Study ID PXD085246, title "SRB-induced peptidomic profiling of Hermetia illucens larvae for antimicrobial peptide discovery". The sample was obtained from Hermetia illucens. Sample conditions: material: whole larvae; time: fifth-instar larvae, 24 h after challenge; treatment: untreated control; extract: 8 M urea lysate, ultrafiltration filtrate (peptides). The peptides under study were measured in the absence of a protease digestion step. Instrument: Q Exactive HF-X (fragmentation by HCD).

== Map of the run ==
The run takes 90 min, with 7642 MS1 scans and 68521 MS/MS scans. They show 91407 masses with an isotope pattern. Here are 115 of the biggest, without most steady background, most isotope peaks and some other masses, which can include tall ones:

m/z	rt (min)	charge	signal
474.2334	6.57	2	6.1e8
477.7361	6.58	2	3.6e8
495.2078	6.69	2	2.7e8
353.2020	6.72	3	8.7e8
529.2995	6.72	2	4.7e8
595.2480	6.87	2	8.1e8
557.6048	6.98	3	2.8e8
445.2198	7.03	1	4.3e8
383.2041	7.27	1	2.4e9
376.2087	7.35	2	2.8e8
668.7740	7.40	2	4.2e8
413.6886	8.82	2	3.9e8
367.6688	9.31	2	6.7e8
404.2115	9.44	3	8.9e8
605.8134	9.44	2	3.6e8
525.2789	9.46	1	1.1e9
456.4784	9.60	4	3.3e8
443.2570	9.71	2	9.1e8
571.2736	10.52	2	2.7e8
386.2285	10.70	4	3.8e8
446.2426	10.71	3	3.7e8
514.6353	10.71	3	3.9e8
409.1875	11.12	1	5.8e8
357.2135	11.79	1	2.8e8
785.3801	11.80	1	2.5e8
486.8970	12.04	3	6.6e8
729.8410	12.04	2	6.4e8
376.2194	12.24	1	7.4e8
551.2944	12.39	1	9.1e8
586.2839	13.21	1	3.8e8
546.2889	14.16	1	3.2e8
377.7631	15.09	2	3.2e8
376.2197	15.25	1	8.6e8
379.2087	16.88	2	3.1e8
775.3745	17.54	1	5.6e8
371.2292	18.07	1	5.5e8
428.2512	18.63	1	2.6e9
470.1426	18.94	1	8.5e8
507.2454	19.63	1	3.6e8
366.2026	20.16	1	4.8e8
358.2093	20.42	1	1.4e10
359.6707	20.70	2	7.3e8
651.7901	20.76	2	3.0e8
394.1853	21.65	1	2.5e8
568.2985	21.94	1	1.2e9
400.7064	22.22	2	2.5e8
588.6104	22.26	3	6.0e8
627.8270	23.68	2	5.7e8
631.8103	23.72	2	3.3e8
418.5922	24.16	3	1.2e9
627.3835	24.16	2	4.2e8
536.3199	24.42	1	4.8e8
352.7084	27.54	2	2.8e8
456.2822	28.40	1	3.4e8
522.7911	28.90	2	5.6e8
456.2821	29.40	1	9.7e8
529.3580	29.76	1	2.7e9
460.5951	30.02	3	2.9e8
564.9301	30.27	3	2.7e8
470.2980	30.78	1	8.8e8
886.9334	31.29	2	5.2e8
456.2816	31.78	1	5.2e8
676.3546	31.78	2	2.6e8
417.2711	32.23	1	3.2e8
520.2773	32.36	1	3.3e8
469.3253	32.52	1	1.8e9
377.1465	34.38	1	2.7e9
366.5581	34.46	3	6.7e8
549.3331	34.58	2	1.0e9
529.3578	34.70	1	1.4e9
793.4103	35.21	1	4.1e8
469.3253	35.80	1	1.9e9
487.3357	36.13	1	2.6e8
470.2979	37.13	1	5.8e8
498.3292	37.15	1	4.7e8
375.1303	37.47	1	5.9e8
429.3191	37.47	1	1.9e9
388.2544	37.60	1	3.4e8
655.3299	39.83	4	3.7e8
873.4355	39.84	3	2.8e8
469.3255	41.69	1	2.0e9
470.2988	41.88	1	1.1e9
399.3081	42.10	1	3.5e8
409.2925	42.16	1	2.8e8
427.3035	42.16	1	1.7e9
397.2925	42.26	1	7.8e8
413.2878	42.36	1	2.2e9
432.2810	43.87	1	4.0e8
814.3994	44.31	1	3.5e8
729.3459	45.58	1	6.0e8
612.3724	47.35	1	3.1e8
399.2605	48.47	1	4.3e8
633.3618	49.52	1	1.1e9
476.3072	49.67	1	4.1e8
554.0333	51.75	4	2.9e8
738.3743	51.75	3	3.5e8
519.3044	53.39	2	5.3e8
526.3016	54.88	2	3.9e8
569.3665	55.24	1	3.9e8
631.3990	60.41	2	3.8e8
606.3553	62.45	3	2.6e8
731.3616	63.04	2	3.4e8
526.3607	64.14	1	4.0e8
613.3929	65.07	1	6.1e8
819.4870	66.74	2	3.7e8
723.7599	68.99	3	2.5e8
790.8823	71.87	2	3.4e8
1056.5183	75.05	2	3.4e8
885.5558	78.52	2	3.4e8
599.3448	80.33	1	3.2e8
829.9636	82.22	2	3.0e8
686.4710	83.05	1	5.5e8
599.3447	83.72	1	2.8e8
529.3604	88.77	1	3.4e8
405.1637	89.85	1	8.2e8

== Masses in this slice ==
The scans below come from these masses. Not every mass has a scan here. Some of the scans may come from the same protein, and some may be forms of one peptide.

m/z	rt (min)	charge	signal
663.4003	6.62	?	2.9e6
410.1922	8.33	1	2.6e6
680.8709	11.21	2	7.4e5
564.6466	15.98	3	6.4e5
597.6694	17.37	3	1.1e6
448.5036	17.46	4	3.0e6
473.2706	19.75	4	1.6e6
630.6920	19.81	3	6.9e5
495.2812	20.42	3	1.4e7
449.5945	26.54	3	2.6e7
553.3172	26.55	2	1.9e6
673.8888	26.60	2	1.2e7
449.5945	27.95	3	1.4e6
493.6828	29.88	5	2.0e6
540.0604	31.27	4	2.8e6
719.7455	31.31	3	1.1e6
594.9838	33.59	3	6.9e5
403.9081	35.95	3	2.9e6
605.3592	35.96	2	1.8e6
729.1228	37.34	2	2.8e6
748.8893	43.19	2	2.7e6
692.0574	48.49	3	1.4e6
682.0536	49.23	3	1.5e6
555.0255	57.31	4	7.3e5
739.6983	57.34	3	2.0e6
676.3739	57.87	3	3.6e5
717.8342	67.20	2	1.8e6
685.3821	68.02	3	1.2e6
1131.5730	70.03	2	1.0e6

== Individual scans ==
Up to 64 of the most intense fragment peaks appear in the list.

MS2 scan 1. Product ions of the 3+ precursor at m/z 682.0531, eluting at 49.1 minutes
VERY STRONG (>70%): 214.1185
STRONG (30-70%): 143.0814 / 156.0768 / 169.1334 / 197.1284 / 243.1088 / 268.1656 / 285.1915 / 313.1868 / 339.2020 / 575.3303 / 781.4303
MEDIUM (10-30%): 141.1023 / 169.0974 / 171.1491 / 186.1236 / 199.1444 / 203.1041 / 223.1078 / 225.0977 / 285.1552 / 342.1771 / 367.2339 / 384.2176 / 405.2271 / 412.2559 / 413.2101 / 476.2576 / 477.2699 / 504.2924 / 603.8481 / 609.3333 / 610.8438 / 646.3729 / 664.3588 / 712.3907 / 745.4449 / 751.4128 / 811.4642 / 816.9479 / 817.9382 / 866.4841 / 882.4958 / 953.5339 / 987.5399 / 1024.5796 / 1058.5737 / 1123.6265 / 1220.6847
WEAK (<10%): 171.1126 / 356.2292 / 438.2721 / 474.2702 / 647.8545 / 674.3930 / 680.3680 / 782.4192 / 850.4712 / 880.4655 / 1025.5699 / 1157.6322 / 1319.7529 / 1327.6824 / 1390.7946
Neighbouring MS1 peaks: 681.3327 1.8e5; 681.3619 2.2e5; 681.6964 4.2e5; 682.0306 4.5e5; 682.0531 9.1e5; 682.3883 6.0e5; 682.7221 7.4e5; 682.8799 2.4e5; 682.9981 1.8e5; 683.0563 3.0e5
Best candidate: GGVVVAPVAHVAHVAAPVAVSH
Conf.: secure, 99%
Other possibilities: none found
From: a variant or close relative of Uncharacterized protein (HERILL_LOCUS7552, A0A7R8UPP9)
Peak annotations: 141.1023: internal AP-CO, 143.0814: internal AA, 156.0768: y1, 169.0974: internal AP, 169.1334: internal PV-CO, 171.1126: internal VA, 171.1491: internal VV-CO, 186.1236: a3, 197.1284: internal PV, 199.1444: internal VV, 214.1185: b3, 225.0977: y2-H2O, 243.1088: y2, 268.1656: internal VAP, 285.1915: a4, 313.1868: b4, 339.2020: internal APVA, 342.1771: y3, 367.2339: internal VVAP, 405.2271: internal PVAH, 412.2559: b5, 413.2101: y4, 504.2924: internal PVAHV, 575.3303: internal PVAHVA, 609.3333: y6, 647.8545: y13²⁺, 680.3680: y7, 751.4128: y8, 781.4303: y16²⁺, 816.9479: y17²⁺, 850.4712: y9, 866.4841: y18²⁺, 987.5399: y10, 1058.5737: y11, 1157.6322: y12

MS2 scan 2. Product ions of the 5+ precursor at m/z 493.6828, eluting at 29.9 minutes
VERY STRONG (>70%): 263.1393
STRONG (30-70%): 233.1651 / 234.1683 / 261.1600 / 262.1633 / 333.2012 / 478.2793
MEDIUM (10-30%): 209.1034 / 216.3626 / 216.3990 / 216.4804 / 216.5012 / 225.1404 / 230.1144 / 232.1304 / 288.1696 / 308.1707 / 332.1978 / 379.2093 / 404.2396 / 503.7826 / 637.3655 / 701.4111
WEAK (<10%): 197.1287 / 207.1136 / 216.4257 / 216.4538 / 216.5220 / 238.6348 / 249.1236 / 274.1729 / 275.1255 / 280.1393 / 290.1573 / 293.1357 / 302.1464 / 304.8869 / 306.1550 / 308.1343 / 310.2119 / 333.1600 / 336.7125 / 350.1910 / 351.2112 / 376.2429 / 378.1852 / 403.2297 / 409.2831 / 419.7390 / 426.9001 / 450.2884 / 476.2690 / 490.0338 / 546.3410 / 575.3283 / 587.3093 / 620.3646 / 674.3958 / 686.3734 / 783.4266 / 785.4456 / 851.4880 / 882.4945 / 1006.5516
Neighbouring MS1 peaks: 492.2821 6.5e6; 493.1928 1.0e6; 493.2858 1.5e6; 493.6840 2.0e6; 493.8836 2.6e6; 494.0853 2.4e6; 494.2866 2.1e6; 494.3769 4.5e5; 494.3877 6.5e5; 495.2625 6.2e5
Best candidate: VAHAVPVVAHHAAVVPAHPVLVHH
Conf.: probable, 90%
Other possibilities: none found
From: Uncharacterized protein (HERILL_LOCUS7552, A0A7R8UPP9)
Peak annotations: 275.1255: y2-H2O, 288.1696: b6²⁺, 290.1573: b3-H2O, 293.1357: y2, 308.1707: b3, 351.2112: y6²⁺, 379.2093: b4, 419.7390: y7²⁺, 478.2793: b5, 503.7826: y9²⁺, 575.3283: b6, 674.3958: b7, 701.4111: y6, 882.4945: b18²⁺, 1006.5516: y9

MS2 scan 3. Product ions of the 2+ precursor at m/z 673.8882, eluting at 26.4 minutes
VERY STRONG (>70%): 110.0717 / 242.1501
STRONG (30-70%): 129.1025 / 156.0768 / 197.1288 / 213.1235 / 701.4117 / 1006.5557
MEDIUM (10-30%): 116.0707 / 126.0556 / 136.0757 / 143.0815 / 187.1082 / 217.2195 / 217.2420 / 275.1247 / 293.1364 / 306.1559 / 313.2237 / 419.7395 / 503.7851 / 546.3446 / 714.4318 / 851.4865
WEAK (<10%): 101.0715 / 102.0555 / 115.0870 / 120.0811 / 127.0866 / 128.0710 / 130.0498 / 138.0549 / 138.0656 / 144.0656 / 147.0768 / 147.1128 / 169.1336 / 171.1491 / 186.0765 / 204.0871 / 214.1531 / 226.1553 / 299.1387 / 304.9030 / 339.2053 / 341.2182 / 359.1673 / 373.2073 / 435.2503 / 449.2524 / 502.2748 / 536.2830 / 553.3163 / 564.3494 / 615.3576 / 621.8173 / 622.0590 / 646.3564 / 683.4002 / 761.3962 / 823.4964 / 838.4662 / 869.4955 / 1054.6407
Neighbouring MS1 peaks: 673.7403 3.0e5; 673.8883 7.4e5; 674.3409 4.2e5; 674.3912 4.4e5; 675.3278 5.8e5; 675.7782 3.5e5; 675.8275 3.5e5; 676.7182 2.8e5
Against scan 2, this peptide measures about 1117.62 Da lighter. Recurring here: scan 2's y2, y6, y7²⁺, y9 and y9²⁺.
Best candidate: AAVVPAHPVLVHH
Conf.: secure, 99%
Other possibilities: none found
From: Uncharacterized protein (HERILL_LOCUS7552, A0A7R8UPP9)
Peak annotations: 110.0717: Imm-H, 115.0870: a2, 138.0656: y1-H2O, 143.0815: b2, 156.0768: y1, 169.1336: internal VP-CO, 197.1288: internal VP, 214.1531: a3, 242.1501: b3, 275.1247: y2-H2O, 293.1364: y2, 306.1559: internal PAH, 313.2237: a4, 341.2182: b4, 419.7395: y7²⁺, 502.2748: internal PAHPV, 503.7851: y9²⁺, 553.3163: y10²⁺, 615.3576: internal PAHPVL, 701.4117: y6, 838.4662: y7, 1006.5557: y9, 1054.6407: b11

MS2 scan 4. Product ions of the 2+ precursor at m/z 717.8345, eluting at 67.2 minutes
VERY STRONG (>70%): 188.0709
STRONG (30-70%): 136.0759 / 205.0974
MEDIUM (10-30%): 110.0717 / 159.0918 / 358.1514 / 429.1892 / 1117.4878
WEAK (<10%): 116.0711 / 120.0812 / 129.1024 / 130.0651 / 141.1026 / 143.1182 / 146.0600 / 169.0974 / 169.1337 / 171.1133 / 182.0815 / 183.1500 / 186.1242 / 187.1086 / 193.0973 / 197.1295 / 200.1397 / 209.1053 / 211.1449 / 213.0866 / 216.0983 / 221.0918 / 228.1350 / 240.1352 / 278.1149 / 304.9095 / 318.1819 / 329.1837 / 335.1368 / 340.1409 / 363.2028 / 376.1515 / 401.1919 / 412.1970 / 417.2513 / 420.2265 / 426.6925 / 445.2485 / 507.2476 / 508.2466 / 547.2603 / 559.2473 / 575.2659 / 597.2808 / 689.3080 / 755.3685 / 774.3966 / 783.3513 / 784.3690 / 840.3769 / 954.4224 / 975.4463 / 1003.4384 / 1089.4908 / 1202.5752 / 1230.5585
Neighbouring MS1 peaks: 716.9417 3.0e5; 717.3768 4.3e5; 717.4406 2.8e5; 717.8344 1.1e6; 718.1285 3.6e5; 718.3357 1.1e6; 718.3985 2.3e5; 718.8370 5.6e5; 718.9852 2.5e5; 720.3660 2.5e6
Best candidate: GYHAPAWGYGGIW
Conf.: secure, 99%
Other possibilities: none found
From: Uncharacterized protein (HERILL_LOCUS4018, A0A7R8UHC8)
Peak annotations: 110.0717: Imm-H, 136.0759: Imm-Y, 141.1026: internal AP-CO, 143.1182: internal GI-CO, 159.0918: Imm-W, 169.0974: internal AP, 171.1133: internal GI, 193.0973: a2, 205.0974: y1, 209.1053: internal HA, 221.0918: b2, 228.1350: internal GGI, 240.1352: internal APA, 278.1149: internal GYG, 318.1819: y2, 335.1368: internal GYGG, 340.1409: b3-H2O, 358.1514: b3, 401.1919: a4, 412.1970: internal PAWG, 429.1892: b4, 559.2473: b11²⁺, 575.2659: internal PAWGY, 597.2808: b6, 755.3685: a7, 783.3513: b7, 840.3769: b8, 975.4463: a9, 1003.4384: b9, 1089.4908: a11, 1117.4878: b11, 1202.5752: a12, 1230.5585: b12

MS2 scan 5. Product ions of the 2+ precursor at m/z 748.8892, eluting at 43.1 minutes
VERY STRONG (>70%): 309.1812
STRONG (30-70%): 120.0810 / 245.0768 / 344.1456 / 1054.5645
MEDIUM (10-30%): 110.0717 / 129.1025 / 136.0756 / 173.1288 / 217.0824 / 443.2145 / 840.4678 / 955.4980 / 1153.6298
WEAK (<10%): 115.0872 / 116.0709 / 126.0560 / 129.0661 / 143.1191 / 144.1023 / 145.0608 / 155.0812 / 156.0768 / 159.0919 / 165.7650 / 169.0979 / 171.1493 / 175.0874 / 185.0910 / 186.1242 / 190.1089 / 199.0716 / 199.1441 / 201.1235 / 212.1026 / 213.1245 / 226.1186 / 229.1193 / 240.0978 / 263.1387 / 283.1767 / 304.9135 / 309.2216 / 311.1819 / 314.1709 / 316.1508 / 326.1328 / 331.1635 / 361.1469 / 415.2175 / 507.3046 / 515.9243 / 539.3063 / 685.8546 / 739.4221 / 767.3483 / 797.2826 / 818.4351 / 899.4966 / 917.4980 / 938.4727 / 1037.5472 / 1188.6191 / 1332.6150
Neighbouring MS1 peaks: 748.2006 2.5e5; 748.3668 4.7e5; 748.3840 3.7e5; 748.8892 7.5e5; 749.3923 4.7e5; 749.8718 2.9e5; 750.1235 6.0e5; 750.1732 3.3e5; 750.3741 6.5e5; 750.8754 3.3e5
Best candidate: DEVVVDTSLNIRH
Conf.: secure, 99%
Other possibilities: none found
From: Uncharacterized protein (HERILL_LOCUS5157, A0A7R8UJN2)
Peak annotations: 110.0717: Imm-H, 156.0768: y1, 171.1493: internal VV-CO, 173.1288: internal SL-CO, 199.1441: internal VV, 201.1235: internal SL, 217.0824: a2, 229.1193: internal EV, 245.0768: b2, 314.1709: internal VVD, 316.1508: a3, 326.1328: b3-H2O, 344.1456: b3, 415.2175: a4, 443.2145: b4, 539.3063: y4, 739.4221: y6, 840.4678: y7, 938.4727: y8-NH3, 955.4980: y8, 1037.5472: y9-NH3, 1054.5645: y9, 1153.6298: y10

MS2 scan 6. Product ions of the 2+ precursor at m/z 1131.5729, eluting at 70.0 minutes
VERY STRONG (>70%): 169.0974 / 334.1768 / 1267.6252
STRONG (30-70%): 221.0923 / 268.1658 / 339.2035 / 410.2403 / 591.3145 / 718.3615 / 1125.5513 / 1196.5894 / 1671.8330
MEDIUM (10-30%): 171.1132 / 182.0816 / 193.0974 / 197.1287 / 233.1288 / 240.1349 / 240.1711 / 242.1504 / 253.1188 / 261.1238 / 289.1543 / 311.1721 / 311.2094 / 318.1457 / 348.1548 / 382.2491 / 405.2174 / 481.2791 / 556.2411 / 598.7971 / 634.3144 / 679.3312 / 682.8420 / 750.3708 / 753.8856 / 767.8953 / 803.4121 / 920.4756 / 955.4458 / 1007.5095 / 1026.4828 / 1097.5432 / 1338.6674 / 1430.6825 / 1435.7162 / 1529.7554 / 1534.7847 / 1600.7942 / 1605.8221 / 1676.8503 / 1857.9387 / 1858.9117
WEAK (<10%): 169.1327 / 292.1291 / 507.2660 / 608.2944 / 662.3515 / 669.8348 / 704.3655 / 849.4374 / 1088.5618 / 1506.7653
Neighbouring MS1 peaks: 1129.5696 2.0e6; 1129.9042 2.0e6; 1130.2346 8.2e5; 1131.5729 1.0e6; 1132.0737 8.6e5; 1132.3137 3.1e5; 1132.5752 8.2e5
Best candidate: PYSGLGWGHAVAAPAVAAYHAPV
Conf.: probable, 85%
Other possibilities: anything else [outside chance, 15%]
Peak annotations: 197.1287: y2-H2O, 233.1288: a2, 240.1349: internal AAP, 242.1504: internal AVA, 261.1238: b2, 268.1658: y3-H2O, 311.1721: internal AAPA, 339.2035: internal VAAP, 348.1548: b3, 405.2174: internal VAAY, 410.2403: internal PAVAA, 598.7971: b12²⁺, 634.3144: b13²⁺, 682.8420: b14²⁺, 718.3615: b15²⁺, 767.8953: b16²⁺, 803.4121: b17²⁺, 955.4458: b9, 1026.4828: b10, 1125.5513: b11, 1196.5894: b12, 1267.6252: b13, 1435.7162: b15, 1534.7847: b16, 1605.8221: b17, 1676.8503: b18

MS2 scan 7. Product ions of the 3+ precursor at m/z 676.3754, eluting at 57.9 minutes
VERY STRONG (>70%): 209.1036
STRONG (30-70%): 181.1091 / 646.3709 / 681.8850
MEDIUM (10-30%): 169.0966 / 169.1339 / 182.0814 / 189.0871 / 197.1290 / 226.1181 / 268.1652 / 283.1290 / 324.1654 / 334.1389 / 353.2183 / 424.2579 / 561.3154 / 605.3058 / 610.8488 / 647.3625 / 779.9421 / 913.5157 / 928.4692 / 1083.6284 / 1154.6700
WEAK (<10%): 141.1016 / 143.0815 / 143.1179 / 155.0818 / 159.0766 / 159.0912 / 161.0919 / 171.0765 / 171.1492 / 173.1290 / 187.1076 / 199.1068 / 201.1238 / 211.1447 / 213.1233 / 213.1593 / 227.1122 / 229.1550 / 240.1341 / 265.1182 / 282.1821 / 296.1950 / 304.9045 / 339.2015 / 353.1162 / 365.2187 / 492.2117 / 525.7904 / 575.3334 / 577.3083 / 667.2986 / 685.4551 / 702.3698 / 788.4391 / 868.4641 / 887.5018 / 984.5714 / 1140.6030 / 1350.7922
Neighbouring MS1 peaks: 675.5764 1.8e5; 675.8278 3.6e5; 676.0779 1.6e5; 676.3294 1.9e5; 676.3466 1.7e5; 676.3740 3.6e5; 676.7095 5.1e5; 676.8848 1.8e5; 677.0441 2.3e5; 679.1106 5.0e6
Best candidate: HAPVVAPAVAHAVAAPVVSTY
Conf.: secure, 99%
Other possibilities: none found
From: Uncharacterized protein (HERILL_LOCUS4018, A0A7R8UHC8)
Peak annotations: 141.1016: internal AP-CO, 143.0815: internal AA, 161.0919: internal ST-CO, 169.0966: internal AP, 169.1339: internal PV-CO, 171.0765: internal ST-H2O, 181.1091: a2, 182.0814: y1, 187.1076: internal VS, 189.0871: internal ST, 197.1290: internal PV, 209.1036: b2, 240.1341: internal APA, 265.1182: y2-H2O, 268.1652: internal APV, 283.1290: y2, 296.1950: internal PVV, 339.2015: internal VAPA, 525.7904: b11²⁺, 561.3154: b12²⁺, 575.3334: b6, 610.8488: b13²⁺, 646.3709: b14²⁺, 681.8850: b15²⁺, 779.9421: b17²⁺, 913.5157: b10

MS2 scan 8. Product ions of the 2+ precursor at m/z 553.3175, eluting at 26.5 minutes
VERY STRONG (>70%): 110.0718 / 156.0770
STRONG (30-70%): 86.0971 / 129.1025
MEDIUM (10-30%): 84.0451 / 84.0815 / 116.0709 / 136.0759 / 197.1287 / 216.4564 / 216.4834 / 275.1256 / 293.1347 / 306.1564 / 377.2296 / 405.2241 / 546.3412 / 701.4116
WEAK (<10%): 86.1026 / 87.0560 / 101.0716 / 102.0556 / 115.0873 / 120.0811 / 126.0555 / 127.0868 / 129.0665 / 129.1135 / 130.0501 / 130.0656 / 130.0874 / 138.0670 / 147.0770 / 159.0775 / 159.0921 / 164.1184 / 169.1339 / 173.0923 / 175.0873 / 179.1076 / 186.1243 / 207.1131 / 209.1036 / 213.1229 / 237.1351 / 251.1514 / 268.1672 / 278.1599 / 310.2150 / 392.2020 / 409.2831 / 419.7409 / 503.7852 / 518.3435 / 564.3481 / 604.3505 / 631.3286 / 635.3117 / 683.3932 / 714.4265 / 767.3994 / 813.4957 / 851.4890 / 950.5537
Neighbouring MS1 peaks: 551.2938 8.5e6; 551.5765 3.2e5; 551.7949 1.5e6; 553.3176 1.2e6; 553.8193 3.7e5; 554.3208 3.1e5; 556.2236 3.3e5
Compared with scan 3, the neutral mass is about 241.14 Da lighter. The peaks in common include that scan's y1, y2, y6, y7²⁺ and y9²⁺. Moved by the same mass: that scan's b11 to 813.4957 (b8 here).
Best candidate: VPAHPVLVHH
Conf.: secure, 99%
Other possibilities: none found
From: Uncharacterized protein (HERILL_LOCUS7552, A0A7R8UPP9)
Peak annotations: 86.0971: Imm-L/I, 110.0718: Imm-H, 138.0670: y1-H2O, 156.0770: y1, 169.1339: a2, 197.1287: b2, 209.1036: internal AH, 237.1351: internal VH, 268.1672: b3, 275.1256: y2-H2O, 293.1347: y2, 306.1564: internal PAH, 310.2150: internal PVL, 377.2296: a4, 392.2020: y3, 405.2241: b4, 409.2831: internal PVLV, 419.7409: y7²⁺, 503.7852: y9²⁺, 546.3412: internal PVLVH, 604.3505: y5, 701.4116: y6, 714.4265: b7, 813.4957: b8, 950.5537: b9

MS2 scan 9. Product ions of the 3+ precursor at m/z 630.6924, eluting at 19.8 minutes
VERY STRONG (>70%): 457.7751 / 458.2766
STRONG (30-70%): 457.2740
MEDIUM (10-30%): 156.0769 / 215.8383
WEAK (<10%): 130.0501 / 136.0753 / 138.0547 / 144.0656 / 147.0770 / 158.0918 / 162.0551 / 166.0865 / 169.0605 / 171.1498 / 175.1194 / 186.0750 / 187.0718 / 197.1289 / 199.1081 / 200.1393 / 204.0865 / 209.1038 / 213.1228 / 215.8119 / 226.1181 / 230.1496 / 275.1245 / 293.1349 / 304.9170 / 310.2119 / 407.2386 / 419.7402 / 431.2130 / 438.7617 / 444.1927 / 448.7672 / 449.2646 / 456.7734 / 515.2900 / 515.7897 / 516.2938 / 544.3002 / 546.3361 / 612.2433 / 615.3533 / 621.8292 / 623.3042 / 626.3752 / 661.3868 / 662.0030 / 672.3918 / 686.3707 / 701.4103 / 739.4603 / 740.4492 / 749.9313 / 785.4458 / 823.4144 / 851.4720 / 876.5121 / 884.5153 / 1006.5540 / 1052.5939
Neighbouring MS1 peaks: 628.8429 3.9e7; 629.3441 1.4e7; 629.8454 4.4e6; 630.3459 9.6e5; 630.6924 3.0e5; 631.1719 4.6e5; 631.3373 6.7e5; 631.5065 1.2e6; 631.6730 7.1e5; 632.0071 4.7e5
Relative to scan 3, the neutral mass is about 543.29 Da heavier. Shared peaks include that scan's y1, y2, y6, y7²⁺ and y9. Shifted by that mass: that scan's b2 to 686.3707 (b7 here), b3 to 785.4458 (b8 here), b4 to 884.5153 (b9 here).
Best candidate: VVAHHAAVVPAHPVLVHH
Conf.: probable, 90%
Other possibilities: none found
From: Uncharacterized protein (HERILL_LOCUS7552, A0A7R8UPP9)
Peak annotations: 156.0769: y1, 171.1498: a2, 275.1245: y2-H2O, 293.1349: y2, 407.2386: b4, 419.7402: y7²⁺, 544.3002: b5, 686.3707: b7, 701.4103: y6, 749.9313: b15²⁺, 785.4458: b8, 884.5153: b9, 1006.5540: y9, 1052.5939: b11

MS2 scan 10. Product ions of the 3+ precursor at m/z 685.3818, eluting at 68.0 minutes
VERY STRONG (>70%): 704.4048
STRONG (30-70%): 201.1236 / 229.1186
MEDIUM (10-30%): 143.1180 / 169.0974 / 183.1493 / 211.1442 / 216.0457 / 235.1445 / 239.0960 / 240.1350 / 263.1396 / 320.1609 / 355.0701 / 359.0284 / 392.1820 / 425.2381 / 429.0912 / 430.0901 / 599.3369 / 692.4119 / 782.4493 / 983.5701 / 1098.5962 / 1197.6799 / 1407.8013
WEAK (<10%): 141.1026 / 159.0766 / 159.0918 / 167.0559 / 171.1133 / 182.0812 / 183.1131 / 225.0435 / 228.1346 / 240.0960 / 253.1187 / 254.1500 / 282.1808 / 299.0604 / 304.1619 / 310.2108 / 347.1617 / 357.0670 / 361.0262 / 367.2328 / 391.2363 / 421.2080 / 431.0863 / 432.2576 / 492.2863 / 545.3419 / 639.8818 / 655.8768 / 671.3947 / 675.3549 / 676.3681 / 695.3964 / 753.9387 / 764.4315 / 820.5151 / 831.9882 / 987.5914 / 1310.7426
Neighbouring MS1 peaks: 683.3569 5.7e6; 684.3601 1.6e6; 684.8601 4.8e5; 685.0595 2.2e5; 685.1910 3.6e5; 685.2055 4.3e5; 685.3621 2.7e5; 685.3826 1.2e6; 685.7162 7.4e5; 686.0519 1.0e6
Best candidate: DLYVGVPLVDYKFLKRE
Conf.: secure, 99%
Other possibilities: none found
From: Uncharacterized protein (HERILL_LOCUS5157, A0A7R8UJN2)
Peak annotations: 183.1493: internal PL-CO, 201.1236: a2, 211.1442: internal PL, 229.1186: b2, 235.1445: internal YV-CO, 254.1500: internal GVP, 263.1396: internal YV, 304.1619: y2, 310.2108: internal VPL, 320.1609: internal YVG, 367.2328: internal GVPL, 392.1820: b3, 425.2381: internal PLVD, 432.2576: y3, 492.2863: y7²⁺, 545.3419: y4, 599.3369: y9²⁺, 655.8768: y10²⁺, 692.4119: y5, 695.3964: y11-H2O²⁺, 704.4048: y11²⁺, 753.9387: y12²⁺, 782.4493: y13²⁺, 831.9882: y14²⁺, 983.5701: y7, 1098.5962: y8, 1310.7426: y10, 1407.8013: y11

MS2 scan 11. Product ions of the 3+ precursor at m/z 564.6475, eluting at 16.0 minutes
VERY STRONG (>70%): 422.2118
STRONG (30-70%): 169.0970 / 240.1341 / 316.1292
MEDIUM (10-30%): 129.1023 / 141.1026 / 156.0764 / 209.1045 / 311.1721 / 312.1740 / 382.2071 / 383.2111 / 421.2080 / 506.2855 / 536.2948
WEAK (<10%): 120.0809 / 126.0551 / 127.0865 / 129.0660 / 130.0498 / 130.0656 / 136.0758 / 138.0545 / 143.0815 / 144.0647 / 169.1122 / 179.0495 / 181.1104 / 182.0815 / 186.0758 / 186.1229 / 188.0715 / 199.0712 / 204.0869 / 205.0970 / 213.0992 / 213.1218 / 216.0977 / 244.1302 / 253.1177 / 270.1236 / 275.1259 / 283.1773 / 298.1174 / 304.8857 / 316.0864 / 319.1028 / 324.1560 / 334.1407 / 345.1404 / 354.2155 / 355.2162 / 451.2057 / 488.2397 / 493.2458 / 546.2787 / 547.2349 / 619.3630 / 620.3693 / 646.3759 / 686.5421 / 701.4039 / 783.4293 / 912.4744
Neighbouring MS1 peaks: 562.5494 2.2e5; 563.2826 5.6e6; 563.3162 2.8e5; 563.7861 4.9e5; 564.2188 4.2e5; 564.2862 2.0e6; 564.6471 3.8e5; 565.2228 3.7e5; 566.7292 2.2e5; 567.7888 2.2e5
Best candidate: no confident match

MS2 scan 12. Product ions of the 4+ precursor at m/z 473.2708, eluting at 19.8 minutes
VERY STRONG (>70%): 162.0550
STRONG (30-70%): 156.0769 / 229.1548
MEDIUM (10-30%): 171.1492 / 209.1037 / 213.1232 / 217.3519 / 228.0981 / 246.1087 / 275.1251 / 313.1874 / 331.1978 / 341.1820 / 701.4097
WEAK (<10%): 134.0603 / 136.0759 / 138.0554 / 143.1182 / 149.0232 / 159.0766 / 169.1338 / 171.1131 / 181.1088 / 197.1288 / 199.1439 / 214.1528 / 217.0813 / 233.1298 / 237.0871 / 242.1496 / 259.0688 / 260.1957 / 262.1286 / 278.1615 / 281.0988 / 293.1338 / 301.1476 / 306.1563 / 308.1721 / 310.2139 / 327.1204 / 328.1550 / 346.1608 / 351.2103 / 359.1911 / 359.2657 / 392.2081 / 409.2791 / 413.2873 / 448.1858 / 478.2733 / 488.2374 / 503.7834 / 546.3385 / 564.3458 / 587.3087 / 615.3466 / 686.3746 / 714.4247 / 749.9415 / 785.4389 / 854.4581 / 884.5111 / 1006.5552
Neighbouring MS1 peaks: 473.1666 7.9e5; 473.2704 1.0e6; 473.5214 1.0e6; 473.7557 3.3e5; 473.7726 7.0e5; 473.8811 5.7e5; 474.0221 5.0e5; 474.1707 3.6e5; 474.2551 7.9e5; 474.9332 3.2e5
The same neutral mass as scan 9, at another charge and at about the same time. The peaks in common include that scan's b7, b8, b9, b15²⁺, y1, y2, y6 and y9.
Best candidate: VVAHHAAVVPAHPVLVHH
Conf.: secure, 99%
Other possibilities: none found
From: Uncharacterized protein (HERILL_LOCUS7552, A0A7R8UPP9)
Peak annotations: 156.0769: y1, 171.1492: a2, 199.1439: b2, 242.1496: internal AAV, 275.1251: y2-H2O, 293.1338: y2, 306.1563: internal PAH, 308.1721: b6²⁺, 310.2139: internal PVL, 346.1608: internal AHH, 351.2103: y6²⁺, 392.2081: y3, 409.2791: internal PVLV, 503.7834: y9²⁺, 546.3385: internal PVLVH, 615.3466: b6, 686.3746: b7, 701.4097: y6, 749.9415: b15²⁺, 785.4389: b8, 884.5111: b9, 1006.5552: y9

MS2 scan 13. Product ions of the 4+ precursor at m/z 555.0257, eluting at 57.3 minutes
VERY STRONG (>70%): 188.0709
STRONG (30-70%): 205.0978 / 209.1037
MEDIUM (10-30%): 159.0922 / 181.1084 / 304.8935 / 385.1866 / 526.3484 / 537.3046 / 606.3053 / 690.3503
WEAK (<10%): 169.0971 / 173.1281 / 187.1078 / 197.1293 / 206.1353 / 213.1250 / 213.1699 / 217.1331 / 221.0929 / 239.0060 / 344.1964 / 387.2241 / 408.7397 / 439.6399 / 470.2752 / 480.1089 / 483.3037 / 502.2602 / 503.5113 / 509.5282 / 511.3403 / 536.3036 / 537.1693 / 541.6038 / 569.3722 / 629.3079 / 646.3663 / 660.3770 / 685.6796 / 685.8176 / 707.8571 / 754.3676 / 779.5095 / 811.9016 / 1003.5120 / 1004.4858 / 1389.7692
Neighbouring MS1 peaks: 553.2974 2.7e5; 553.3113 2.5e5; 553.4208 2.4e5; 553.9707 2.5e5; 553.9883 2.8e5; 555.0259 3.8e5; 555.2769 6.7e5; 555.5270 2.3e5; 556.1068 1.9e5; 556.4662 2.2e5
Best candidate: HAPAVVAHGYHAPAWGYGGIW
Conf.: probable, 90%
Other possibilities: none found
From: Uncharacterized protein (HERILL_LOCUS4018, A0A7R8UHC8)
Peak annotations: 159.0922: Imm-W, 181.1084: a2, 205.0978: y1, 209.1037: b2, 502.2602: b10²⁺, 541.6038: b16³⁺, 606.3053: b12²⁺, 646.3663: b7, 690.3503: b14²⁺, 811.9016: b16²⁺, 1003.5120: b10

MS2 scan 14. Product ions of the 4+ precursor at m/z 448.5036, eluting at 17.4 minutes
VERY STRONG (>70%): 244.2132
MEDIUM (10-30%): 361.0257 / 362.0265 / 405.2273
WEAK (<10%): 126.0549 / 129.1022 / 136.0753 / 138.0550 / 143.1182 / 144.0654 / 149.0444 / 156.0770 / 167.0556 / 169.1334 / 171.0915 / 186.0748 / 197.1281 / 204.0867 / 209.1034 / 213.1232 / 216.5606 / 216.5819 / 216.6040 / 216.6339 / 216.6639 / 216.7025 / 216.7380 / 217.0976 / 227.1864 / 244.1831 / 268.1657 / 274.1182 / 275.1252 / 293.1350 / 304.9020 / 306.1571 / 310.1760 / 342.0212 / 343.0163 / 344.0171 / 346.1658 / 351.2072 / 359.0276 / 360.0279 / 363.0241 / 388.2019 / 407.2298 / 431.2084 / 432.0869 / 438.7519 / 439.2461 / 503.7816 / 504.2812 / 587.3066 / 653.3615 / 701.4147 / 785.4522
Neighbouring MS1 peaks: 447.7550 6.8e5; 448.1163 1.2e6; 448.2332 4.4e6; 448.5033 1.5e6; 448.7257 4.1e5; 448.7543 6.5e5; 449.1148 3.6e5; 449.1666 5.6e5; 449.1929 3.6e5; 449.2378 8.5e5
Compared with scan 12, this peptide measures about 99.07 Da lighter. Recurring here: scan 12's y1, y2, y6, y6²⁺ and y9²⁺. Moved by the same mass: that scan's b7 to 587.3066 (b6 here), b9 to 785.4522 (b8 here).
Best candidate: VAHHAAVVPAHPVLVHH
Conf.: probable, 90%
Other possibilities: none found
From: Uncharacterized protein (HERILL_LOCUS7552, A0A7R8UPP9)
Peak annotations: 143.1182: a2, 156.0770: y1, 275.1252: y2-H2O, 293.1350: y2, 351.2072: y6²⁺, 503.7816: y9²⁺, 587.3066: b6, 701.4147: y6, 785.4522: b8

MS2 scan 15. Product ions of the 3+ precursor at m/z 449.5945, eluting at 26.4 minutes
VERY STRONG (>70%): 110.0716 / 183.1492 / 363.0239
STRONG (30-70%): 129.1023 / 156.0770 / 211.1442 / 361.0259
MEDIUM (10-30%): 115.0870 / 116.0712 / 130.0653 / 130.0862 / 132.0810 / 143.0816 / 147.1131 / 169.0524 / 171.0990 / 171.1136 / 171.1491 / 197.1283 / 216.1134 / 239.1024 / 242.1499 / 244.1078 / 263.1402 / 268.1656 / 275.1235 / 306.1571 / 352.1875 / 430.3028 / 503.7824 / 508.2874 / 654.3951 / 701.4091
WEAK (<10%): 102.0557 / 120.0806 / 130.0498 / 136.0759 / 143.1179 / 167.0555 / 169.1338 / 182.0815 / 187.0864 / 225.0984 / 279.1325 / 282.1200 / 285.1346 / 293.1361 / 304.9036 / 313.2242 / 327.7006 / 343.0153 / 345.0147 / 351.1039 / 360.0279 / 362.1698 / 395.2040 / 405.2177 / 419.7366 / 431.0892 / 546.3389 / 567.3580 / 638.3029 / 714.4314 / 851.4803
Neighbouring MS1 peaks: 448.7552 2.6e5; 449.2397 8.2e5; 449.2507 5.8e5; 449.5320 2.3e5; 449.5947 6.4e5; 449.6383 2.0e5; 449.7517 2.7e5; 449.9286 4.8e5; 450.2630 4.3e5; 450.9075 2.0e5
Same neutral mass as scan 3, in a different charge state and at about the same time. The peaks in common include that scan's b2, b3, y1, y2, y6, y7²⁺ and y9²⁺.
Best candidate: AAVVPAHPVLVHH
Conf.: secure, 99%
Other possibilities: none found
From: Uncharacterized protein (HERILL_LOCUS7552, A0A7R8UPP9)
Peak annotations: 110.0716: Imm-H, 115.0870: a2, 143.0816: b2, 156.0770: y1, 242.1499: b3, 268.1656: internal VPA, 275.1235: y2-H2O, 293.1361: y2, 306.1571: internal PAH, 419.7366: y7²⁺, 503.7824: y9²⁺, 546.3389: internal PVLVH, 701.4091: y6

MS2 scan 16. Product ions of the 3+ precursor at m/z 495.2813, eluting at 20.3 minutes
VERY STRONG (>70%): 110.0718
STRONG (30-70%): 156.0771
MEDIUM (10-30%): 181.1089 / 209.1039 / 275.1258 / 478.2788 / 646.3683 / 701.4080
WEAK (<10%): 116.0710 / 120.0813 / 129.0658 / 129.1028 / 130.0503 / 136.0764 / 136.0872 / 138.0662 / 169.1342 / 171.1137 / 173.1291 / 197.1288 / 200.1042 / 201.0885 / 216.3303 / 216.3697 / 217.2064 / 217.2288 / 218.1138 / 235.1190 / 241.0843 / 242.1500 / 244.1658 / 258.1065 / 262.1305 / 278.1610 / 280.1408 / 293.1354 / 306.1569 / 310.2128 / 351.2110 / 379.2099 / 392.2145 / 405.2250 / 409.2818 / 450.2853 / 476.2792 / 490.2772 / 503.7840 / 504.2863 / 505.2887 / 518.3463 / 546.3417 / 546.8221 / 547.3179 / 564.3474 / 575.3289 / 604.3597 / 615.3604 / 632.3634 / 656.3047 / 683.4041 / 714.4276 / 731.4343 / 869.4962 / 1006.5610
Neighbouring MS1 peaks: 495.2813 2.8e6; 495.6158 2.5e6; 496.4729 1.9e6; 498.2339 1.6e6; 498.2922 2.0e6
Compared with scan 3, the neutral mass is about 137.06 Da heavier. Shared peaks include that scan's y1, y2, y6, y9 and y9²⁺. Moved by the same mass: scan 3's b2 to 280.1408 (b3 here), b3 to 379.2099 (b4 here), b4 to 478.2788 (b5 here).
Best candidate: HAAVVPAHPVLVHH
Conf.: secure, 99%
Other possibilities: none found
From: Uncharacterized protein (HERILL_LOCUS7552, A0A7R8UPP9)
Peak annotations: 110.0718: Imm-H, 138.0662: y1-H2O, 156.0771: y1, 169.1342: internal VP-CO, 171.1137: internal AV, 181.1089: a2, 197.1288: internal VP, 209.1039: b2, 235.1190: internal HP, 242.1500: internal AAV, 262.1305: b3-H2O, 275.1258: y2-H2O, 280.1408: b3, 293.1354: y2, 306.1569: internal PAH, 310.2128: internal PVL, 351.2110: y6²⁺, 379.2099: b4, 392.2145: b8²⁺, 405.2250: internal VPAH, 409.2818: internal PVLV, 450.2853: a5, 478.2788: b5, 490.2772: b10²⁺, 503.7840: y9²⁺, 505.2887: y4, 546.3417: internal PVLVH, 546.8221: b11²⁺, 575.3289: b6, 604.3597: y5, 615.3604: internal PAHPVL, 646.3683: b7, 701.4080: y6, 1006.5610: y9

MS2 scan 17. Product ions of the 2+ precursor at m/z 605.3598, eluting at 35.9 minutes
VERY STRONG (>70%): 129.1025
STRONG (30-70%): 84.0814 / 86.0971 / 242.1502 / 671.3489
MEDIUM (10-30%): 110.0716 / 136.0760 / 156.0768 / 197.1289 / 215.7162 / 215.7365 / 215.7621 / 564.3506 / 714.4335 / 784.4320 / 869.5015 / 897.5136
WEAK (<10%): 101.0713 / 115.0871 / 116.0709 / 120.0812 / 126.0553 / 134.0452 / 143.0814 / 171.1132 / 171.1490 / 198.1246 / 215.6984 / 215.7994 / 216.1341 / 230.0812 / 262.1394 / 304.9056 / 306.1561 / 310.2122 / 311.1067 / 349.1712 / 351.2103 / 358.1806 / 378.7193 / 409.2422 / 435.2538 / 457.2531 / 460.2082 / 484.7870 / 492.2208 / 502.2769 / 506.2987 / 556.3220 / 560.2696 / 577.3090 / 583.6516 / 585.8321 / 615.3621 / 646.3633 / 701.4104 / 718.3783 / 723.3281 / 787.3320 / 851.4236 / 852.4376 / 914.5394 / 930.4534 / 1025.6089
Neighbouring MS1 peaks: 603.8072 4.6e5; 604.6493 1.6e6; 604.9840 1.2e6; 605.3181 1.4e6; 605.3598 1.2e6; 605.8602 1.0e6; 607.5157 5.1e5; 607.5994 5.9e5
Compared with scan 15, this peptide measures about 137.06 Da lighter. Shared peaks include that scan's b2, b3 and y1. Moved by the same mass, divided by the ion's charge: scan 15's y6 to 564.3506 (y5 here), y7²⁺ to 351.2103 (y6²⁺ here), y9²⁺ to 435.2538 (y8²⁺ here).
Best candidate: AAVVPAHPVLVH
Conf.: secure, 99%
Other possibilities: none found
From: Uncharacterized protein (HERILL_LOCUS7552, A0A7R8UPP9)
Peak annotations: 86.0971: Imm-L/I, 110.0716: Imm-H, 115.0871: a2, 143.0814: b2, 156.0768: y1, 242.1502: b3, 306.1561: internal PAH, 310.2122: internal PVL, 351.2103: y6²⁺, 435.2538: y8²⁺, 484.7870: y9²⁺, 502.2769: internal PAHPV, 564.3506: y5, 615.3621: internal PAHPVL, 646.3633: b7, 701.4104: y6, 869.5015: y8
Probably mixed in: SNRVVDLIKYM(ox)QSKD (3+), giving 134.0452: y1, 262.1394: y2, 349.1712: y3, 358.1806: b3, 457.2531: b4, 556.3220: b5, 671.3489: b6, 784.4320: b7, 787.3320: y6, 897.5136: b8, 1025.6089: b9

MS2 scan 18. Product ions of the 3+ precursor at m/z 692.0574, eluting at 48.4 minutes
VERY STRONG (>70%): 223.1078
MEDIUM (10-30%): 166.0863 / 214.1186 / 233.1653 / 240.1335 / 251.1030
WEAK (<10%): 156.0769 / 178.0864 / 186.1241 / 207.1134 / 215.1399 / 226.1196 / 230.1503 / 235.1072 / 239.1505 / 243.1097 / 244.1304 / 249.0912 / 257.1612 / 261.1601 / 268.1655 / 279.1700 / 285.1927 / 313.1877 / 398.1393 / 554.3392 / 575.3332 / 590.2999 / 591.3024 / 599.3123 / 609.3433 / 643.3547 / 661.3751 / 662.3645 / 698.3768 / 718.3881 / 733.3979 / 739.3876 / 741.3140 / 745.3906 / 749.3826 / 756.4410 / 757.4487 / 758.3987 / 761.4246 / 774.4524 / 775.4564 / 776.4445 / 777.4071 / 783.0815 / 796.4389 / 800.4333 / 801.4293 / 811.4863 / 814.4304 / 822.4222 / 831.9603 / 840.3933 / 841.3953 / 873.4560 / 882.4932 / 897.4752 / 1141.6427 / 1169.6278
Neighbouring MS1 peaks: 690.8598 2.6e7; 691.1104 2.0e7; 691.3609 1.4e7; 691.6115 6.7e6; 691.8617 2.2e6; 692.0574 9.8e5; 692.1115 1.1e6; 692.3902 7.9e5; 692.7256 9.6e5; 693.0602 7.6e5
Best candidate: GGVVVAPVAHVAHVATPVAVSH
Conf.: probable, 90%
Other possibilities: none found
From: Uncharacterized protein (HERILL_LOCUS7552, A0A7R8UPP9)
Peak annotations: 156.0769: y1, 186.1241: a3, 207.1134: y4²⁺, 214.1186: b3, 243.1097: y2, 285.1927: a4, 313.1877: b4, 609.3433: y6, 698.3768: y14²⁺, 796.4389: y16²⁺, 831.9603: y17²⁺

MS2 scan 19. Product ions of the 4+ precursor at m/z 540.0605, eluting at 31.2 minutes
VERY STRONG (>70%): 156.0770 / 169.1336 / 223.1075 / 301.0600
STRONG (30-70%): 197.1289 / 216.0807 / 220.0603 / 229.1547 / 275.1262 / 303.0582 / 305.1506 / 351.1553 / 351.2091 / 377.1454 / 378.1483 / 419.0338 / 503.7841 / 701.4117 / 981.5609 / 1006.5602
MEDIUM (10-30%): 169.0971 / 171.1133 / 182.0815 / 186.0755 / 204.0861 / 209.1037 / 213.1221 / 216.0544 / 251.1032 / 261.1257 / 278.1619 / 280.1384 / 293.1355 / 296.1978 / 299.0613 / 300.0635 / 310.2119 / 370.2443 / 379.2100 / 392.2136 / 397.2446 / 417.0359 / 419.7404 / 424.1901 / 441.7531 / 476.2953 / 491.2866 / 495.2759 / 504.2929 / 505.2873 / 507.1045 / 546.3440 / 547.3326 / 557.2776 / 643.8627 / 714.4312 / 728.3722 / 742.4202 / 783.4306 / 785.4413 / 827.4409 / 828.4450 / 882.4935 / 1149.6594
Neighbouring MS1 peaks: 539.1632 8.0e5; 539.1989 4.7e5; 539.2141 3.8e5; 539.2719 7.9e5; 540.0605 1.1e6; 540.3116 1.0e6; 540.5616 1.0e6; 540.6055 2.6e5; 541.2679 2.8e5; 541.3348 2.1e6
Compared with scan 9, this peptide measures about 267.16 Da heavier. The peaks in common include that scan's y1, y2, y6, y7²⁺ and y9.
Best candidate: AVPVVAHHAAVVPAHPVLVHH
Conf.: probable, 90%
Other possibilities: none found
From: Uncharacterized protein (HERILL_LOCUS7552, A0A7R8UPP9)
Peak annotations: 156.0770: y1, 171.1133: b2, 275.1262: y2-H2O, 280.1384: internal HAA, 293.1355: y2, 296.1978: internal VPV, 310.2119: internal PVL, 351.2091: y6²⁺, 379.2100: internal HAAV, 419.7404: y7²⁺, 441.7531: b9²⁺, 503.7841: y9²⁺, 504.2929: internal PVVAH, 505.2873: y4, 546.3440: internal PVLVH, 701.4117: y6, 742.4202: y14²⁺, 882.4935: b9, 1006.5602: y9

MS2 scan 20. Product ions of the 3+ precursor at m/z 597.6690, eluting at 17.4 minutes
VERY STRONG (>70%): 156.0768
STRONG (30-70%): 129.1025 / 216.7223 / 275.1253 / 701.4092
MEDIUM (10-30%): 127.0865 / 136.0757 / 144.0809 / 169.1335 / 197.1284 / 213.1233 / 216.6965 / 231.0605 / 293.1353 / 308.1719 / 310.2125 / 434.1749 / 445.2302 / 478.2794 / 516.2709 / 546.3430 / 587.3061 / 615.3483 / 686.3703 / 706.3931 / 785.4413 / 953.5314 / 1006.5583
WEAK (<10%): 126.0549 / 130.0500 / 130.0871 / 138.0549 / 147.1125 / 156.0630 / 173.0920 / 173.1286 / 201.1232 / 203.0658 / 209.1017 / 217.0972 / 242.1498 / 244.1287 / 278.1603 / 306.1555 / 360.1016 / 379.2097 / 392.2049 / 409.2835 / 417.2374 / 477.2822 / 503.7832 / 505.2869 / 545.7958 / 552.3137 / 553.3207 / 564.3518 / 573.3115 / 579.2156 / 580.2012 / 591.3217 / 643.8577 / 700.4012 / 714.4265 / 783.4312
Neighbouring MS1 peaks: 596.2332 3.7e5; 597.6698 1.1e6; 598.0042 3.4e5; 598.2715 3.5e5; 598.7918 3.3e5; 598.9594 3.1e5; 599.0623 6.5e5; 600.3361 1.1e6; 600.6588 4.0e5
Same neutral mass as scan 14, at another charge and at about the same time. Recurring here: scan 14's b6, b8, y1, y2, y6 and y9²⁺.
Best candidate: VAHHAAVVPAHPVLVHH
Conf.: secure, 99%
Other possibilities: none found
From: Uncharacterized protein (HERILL_LOCUS7552, A0A7R8UPP9)
Peak annotations: 156.0768: y1, 169.1335: internal VP-CO, 197.1284: internal VP, 209.1017: internal AH, 242.1498: internal AAV, 275.1253: y2-H2O, 293.1353: y2, 306.1555: internal PAH, 308.1719: b3, 310.2125: internal PVL, 379.2097: internal HAAV, 392.2049: y3, 409.2835: internal PVLV, 417.2374: a4, 445.2302: b4, 503.7832: y9²⁺, 505.2869: y4, 516.2709: b5, 545.7958: b11²⁺, 546.3430: internal PVLVH, 553.3207: y10²⁺, 587.3061: b6, 643.8577: b13²⁺, 686.3703: b7, 700.4012: b14²⁺, 701.4092: y6, 785.4413: b8, 953.5314: b10, 1006.5583: y9

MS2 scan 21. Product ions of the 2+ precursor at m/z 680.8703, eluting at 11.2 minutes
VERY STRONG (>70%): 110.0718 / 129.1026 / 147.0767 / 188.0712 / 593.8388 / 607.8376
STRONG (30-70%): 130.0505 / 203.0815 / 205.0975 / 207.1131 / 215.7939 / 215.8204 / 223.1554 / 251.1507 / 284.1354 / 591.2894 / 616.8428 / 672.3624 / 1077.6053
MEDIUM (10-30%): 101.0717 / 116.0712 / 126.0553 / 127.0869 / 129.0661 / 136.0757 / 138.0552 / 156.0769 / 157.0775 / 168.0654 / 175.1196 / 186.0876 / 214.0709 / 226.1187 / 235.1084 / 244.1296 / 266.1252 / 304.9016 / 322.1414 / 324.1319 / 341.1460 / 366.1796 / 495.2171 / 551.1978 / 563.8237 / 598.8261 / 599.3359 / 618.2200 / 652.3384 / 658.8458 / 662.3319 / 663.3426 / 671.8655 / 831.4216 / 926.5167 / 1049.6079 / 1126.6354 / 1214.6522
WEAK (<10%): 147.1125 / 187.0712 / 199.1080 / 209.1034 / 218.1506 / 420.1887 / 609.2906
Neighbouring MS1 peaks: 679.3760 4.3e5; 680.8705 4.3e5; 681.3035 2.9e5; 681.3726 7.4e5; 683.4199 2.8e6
Best candidate: AYSLKRVSTAHQ
Conf.: probable, 90%
Other possibilities: none found
From: glycogenin glucosyltransferase (HERILL_LOCUS528, A0A7R8YP94)
Peak annotations: 101.0717: Imm-Q, 110.0718: Imm-H, 129.0661: y1-H2O, 130.0505: y1-NH3, 136.0757: Imm-Y, 147.0767: y1, 207.1131: a2, 235.1084: b2, 266.1252: y2-H2O, 284.1354: y2, 322.1414: b3, 563.8237: y10²⁺, 598.8261: b11-H2O²⁺, 607.8376: b11²⁺, 671.8655: parent-H2O²⁺, 672.3624: parent-NH3²⁺, 926.5167: y8, 1049.6079: a10, 1077.6053: b10, 1126.6354: y10, 1214.6522: b11

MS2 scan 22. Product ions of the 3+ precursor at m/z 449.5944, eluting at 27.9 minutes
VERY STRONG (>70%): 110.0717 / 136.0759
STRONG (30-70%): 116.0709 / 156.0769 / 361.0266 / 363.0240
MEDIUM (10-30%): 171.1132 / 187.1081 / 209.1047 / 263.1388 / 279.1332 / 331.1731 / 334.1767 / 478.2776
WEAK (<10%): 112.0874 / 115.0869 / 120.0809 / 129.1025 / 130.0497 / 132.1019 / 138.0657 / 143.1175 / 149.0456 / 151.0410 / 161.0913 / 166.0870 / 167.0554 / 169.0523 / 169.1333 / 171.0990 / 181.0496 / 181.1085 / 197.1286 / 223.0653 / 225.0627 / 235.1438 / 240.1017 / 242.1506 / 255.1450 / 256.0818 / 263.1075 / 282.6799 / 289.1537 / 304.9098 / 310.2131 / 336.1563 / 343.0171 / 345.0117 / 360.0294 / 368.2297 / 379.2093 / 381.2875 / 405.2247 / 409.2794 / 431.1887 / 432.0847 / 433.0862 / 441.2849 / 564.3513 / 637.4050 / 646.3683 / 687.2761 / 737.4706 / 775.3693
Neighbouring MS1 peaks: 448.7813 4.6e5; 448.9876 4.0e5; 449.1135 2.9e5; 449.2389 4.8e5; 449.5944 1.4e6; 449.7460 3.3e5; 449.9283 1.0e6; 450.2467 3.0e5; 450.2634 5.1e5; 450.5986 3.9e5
Relative to scan 17, this peptide measures about 137.06 Da heavier. Recurring here: that scan's y1 and y5. Shifted by that mass: scan 17's b3 to 379.2093 (b4 here).
Best candidate: HAAVVPAHPVLVH
Conf.: secure, 99%
Other possibilities: none found
From: Uncharacterized protein (HERILL_LOCUS7552, A0A7R8UPP9)
Peak annotations: 110.0717: Imm-H, 138.0657: y1-H2O, 156.0769: y1, 181.1085: a2, 209.1047: b2, 242.1506: internal AAV, 255.1450: y2, 282.6799: y5²⁺, 310.2131: internal PVL, 368.2297: y3, 379.2093: b4, 405.2247: internal VPAH, 409.2794: internal PVLV, 478.2776: b5, 564.3513: y5, 646.3683: b7

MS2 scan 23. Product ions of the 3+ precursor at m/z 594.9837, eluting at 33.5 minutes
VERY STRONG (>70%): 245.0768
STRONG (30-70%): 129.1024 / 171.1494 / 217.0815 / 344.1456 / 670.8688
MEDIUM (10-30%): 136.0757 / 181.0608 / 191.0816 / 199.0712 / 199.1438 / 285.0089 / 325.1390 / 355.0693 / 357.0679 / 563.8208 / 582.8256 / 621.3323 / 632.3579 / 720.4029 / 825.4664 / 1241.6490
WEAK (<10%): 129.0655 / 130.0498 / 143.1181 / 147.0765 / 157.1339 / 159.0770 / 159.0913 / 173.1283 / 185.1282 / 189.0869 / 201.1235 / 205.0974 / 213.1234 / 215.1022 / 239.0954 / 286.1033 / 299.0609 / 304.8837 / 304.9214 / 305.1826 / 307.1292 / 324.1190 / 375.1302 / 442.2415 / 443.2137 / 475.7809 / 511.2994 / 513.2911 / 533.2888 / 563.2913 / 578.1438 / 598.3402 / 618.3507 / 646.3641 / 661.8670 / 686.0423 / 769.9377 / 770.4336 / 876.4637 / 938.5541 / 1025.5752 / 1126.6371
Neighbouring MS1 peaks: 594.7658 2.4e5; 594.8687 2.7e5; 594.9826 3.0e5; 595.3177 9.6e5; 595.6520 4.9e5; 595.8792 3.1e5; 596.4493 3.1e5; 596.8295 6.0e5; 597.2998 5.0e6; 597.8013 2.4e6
Against scan 5, this peptide measures about 286.17 Da heavier. The peaks in common include scan 5's b2, b3 and b4. Moved by the same mass: that scan's y1 to 442.2415 (y4 here), y4 to 825.4664 (y7 here), y7 to 1126.6371 (y10 here).
Best candidate: DEVVVDTSLNIRHKAS
Conf.: secure, 99%
Other possibilities: none found
From: Uncharacterized protein (HERILL_LOCUS5157, A0A7R8UJN2)
Peak annotations: 159.0770: y2-H2O, 171.1494: internal VV-CO, 173.1283: internal SL-CO, 189.0869: internal TS, 199.1438: internal VV, 201.1235: internal SL, 215.1022: internal VD, 217.0815: a2, 245.0768: b2, 305.1826: y3, 344.1456: b3, 442.2415: y4, 443.2137: b4, 513.2911: y9²⁺, 563.8208: y10²⁺, 598.3402: y5, 621.3323: y11²⁺, 661.8670: y12-H2O²⁺, 670.8688: y12²⁺, 720.4029: y13²⁺, 769.9377: y14²⁺, 770.4336: y14²⁺ M+1, 825.4664: y7, 938.5541: y8, 1126.6371: y10

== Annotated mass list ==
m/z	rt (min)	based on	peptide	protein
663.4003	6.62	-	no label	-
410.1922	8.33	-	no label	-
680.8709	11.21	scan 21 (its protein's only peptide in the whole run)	AYSLKRVSTAHQ	glycogenin glucosyltransferase (A0A7R8YP94) (rests on one peptide)
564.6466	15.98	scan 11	no label	-
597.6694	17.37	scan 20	VAHHAAVVPAHPVLVHH	Uncharacterized protein (A0A7R8UPP9)
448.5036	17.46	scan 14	VAHHAAVVPAHPVLVHH	Uncharacterized protein (A0A7R8UPP9)
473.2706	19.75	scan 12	VVAHHAAVVPAHPVLVHH	Uncharacterized protein (A0A7R8UPP9)
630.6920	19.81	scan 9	VVAHHAAVVPAHPVLVHH	Uncharacterized protein (A0A7R8UPP9)
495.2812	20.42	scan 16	HAAVVPAHPVLVHH	Uncharacterized protein (A0A7R8UPP9)
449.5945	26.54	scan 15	AAVVPAHPVLVHH	Uncharacterized protein (A0A7R8UPP9)
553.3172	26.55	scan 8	VPAHPVLVHH	Uncharacterized protein (A0A7R8UPP9)
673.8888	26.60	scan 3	AAVVPAHPVLVHH	Uncharacterized protein (A0A7R8UPP9)
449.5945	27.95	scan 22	HAAVVPAHPVLVH	Uncharacterized protein (A0A7R8UPP9)
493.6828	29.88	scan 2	VAHAVPVVAHHAAVVPAHPVLVHH	Uncharacterized protein (A0A7R8UPP9)
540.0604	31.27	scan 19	AVPVVAHHAAVVPAHPVLVHH	Uncharacterized protein (A0A7R8UPP9)
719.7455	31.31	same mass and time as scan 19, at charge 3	AVPVVAHHAAVVPAHPVLVHH	Uncharacterized protein (A0A7R8UPP9)
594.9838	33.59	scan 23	DEVVVDTSLNIRHKAS	Uncharacterized protein (A0A7R8UJN2)
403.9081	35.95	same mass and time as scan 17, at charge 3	AAVVPAHPVLVH	Uncharacterized protein (A0A7R8UPP9)
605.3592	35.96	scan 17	AAVVPAHPVLVH	Uncharacterized protein (A0A7R8UPP9)
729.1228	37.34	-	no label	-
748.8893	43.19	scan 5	DEVVVDTSLNIRH	Uncharacterized protein (A0A7R8UJN2)
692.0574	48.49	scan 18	GGVVVAPVAHVAHVATPVAVSH	Uncharacterized protein (A0A7R8UPP9)
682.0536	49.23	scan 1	GGVVVAPVAHVAHVAAPVAVSH	a variant or close relative of Uncharacterized protein (A0A7R8UPP9)
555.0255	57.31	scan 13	HAPAVVAHGYHAPAWGYGGIW	Uncharacterized protein (A0A7R8UHC8)
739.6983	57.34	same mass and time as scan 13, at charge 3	HAPAVVAHGYHAPAWGYGGIW	Uncharacterized protein (A0A7R8UHC8)
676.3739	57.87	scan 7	HAPVVAPAVAHAVAAPVVSTY	Uncharacterized protein (A0A7R8UHC8)
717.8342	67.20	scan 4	GYHAPAWGYGGIW	Uncharacterized protein (A0A7R8UHC8)
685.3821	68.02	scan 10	DLYVGVPLVDYKFLKRE	Uncharacterized protein (A0A7R8UJN2)
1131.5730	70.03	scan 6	PYSGLGWGHAVAAPAVAAYHAPV	-

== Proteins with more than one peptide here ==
- Scans 1, 2, 3, 8, 9, 12, 14, 15, 16, 17, 18, 19, 20 and 22: 11 peptides of Uncharacterized protein (HERILL_LOCUS7552, A0A7R8UPP9) or of its close relatives.
- Scans 4, 7 and 13: 3 peptides of Uncharacterized protein (HERILL_LOCUS4018, A0A7R8UHC8). These scans cover residues 40-60 and 97-117 of its 123 residues.
- Scans 5, 10 and 23: 3 peptides of Uncharacterized protein (HERILL_LOCUS5157, A0A7R8UJN2). These scans cover residues 37-52 and 59-75 of its 176 residues.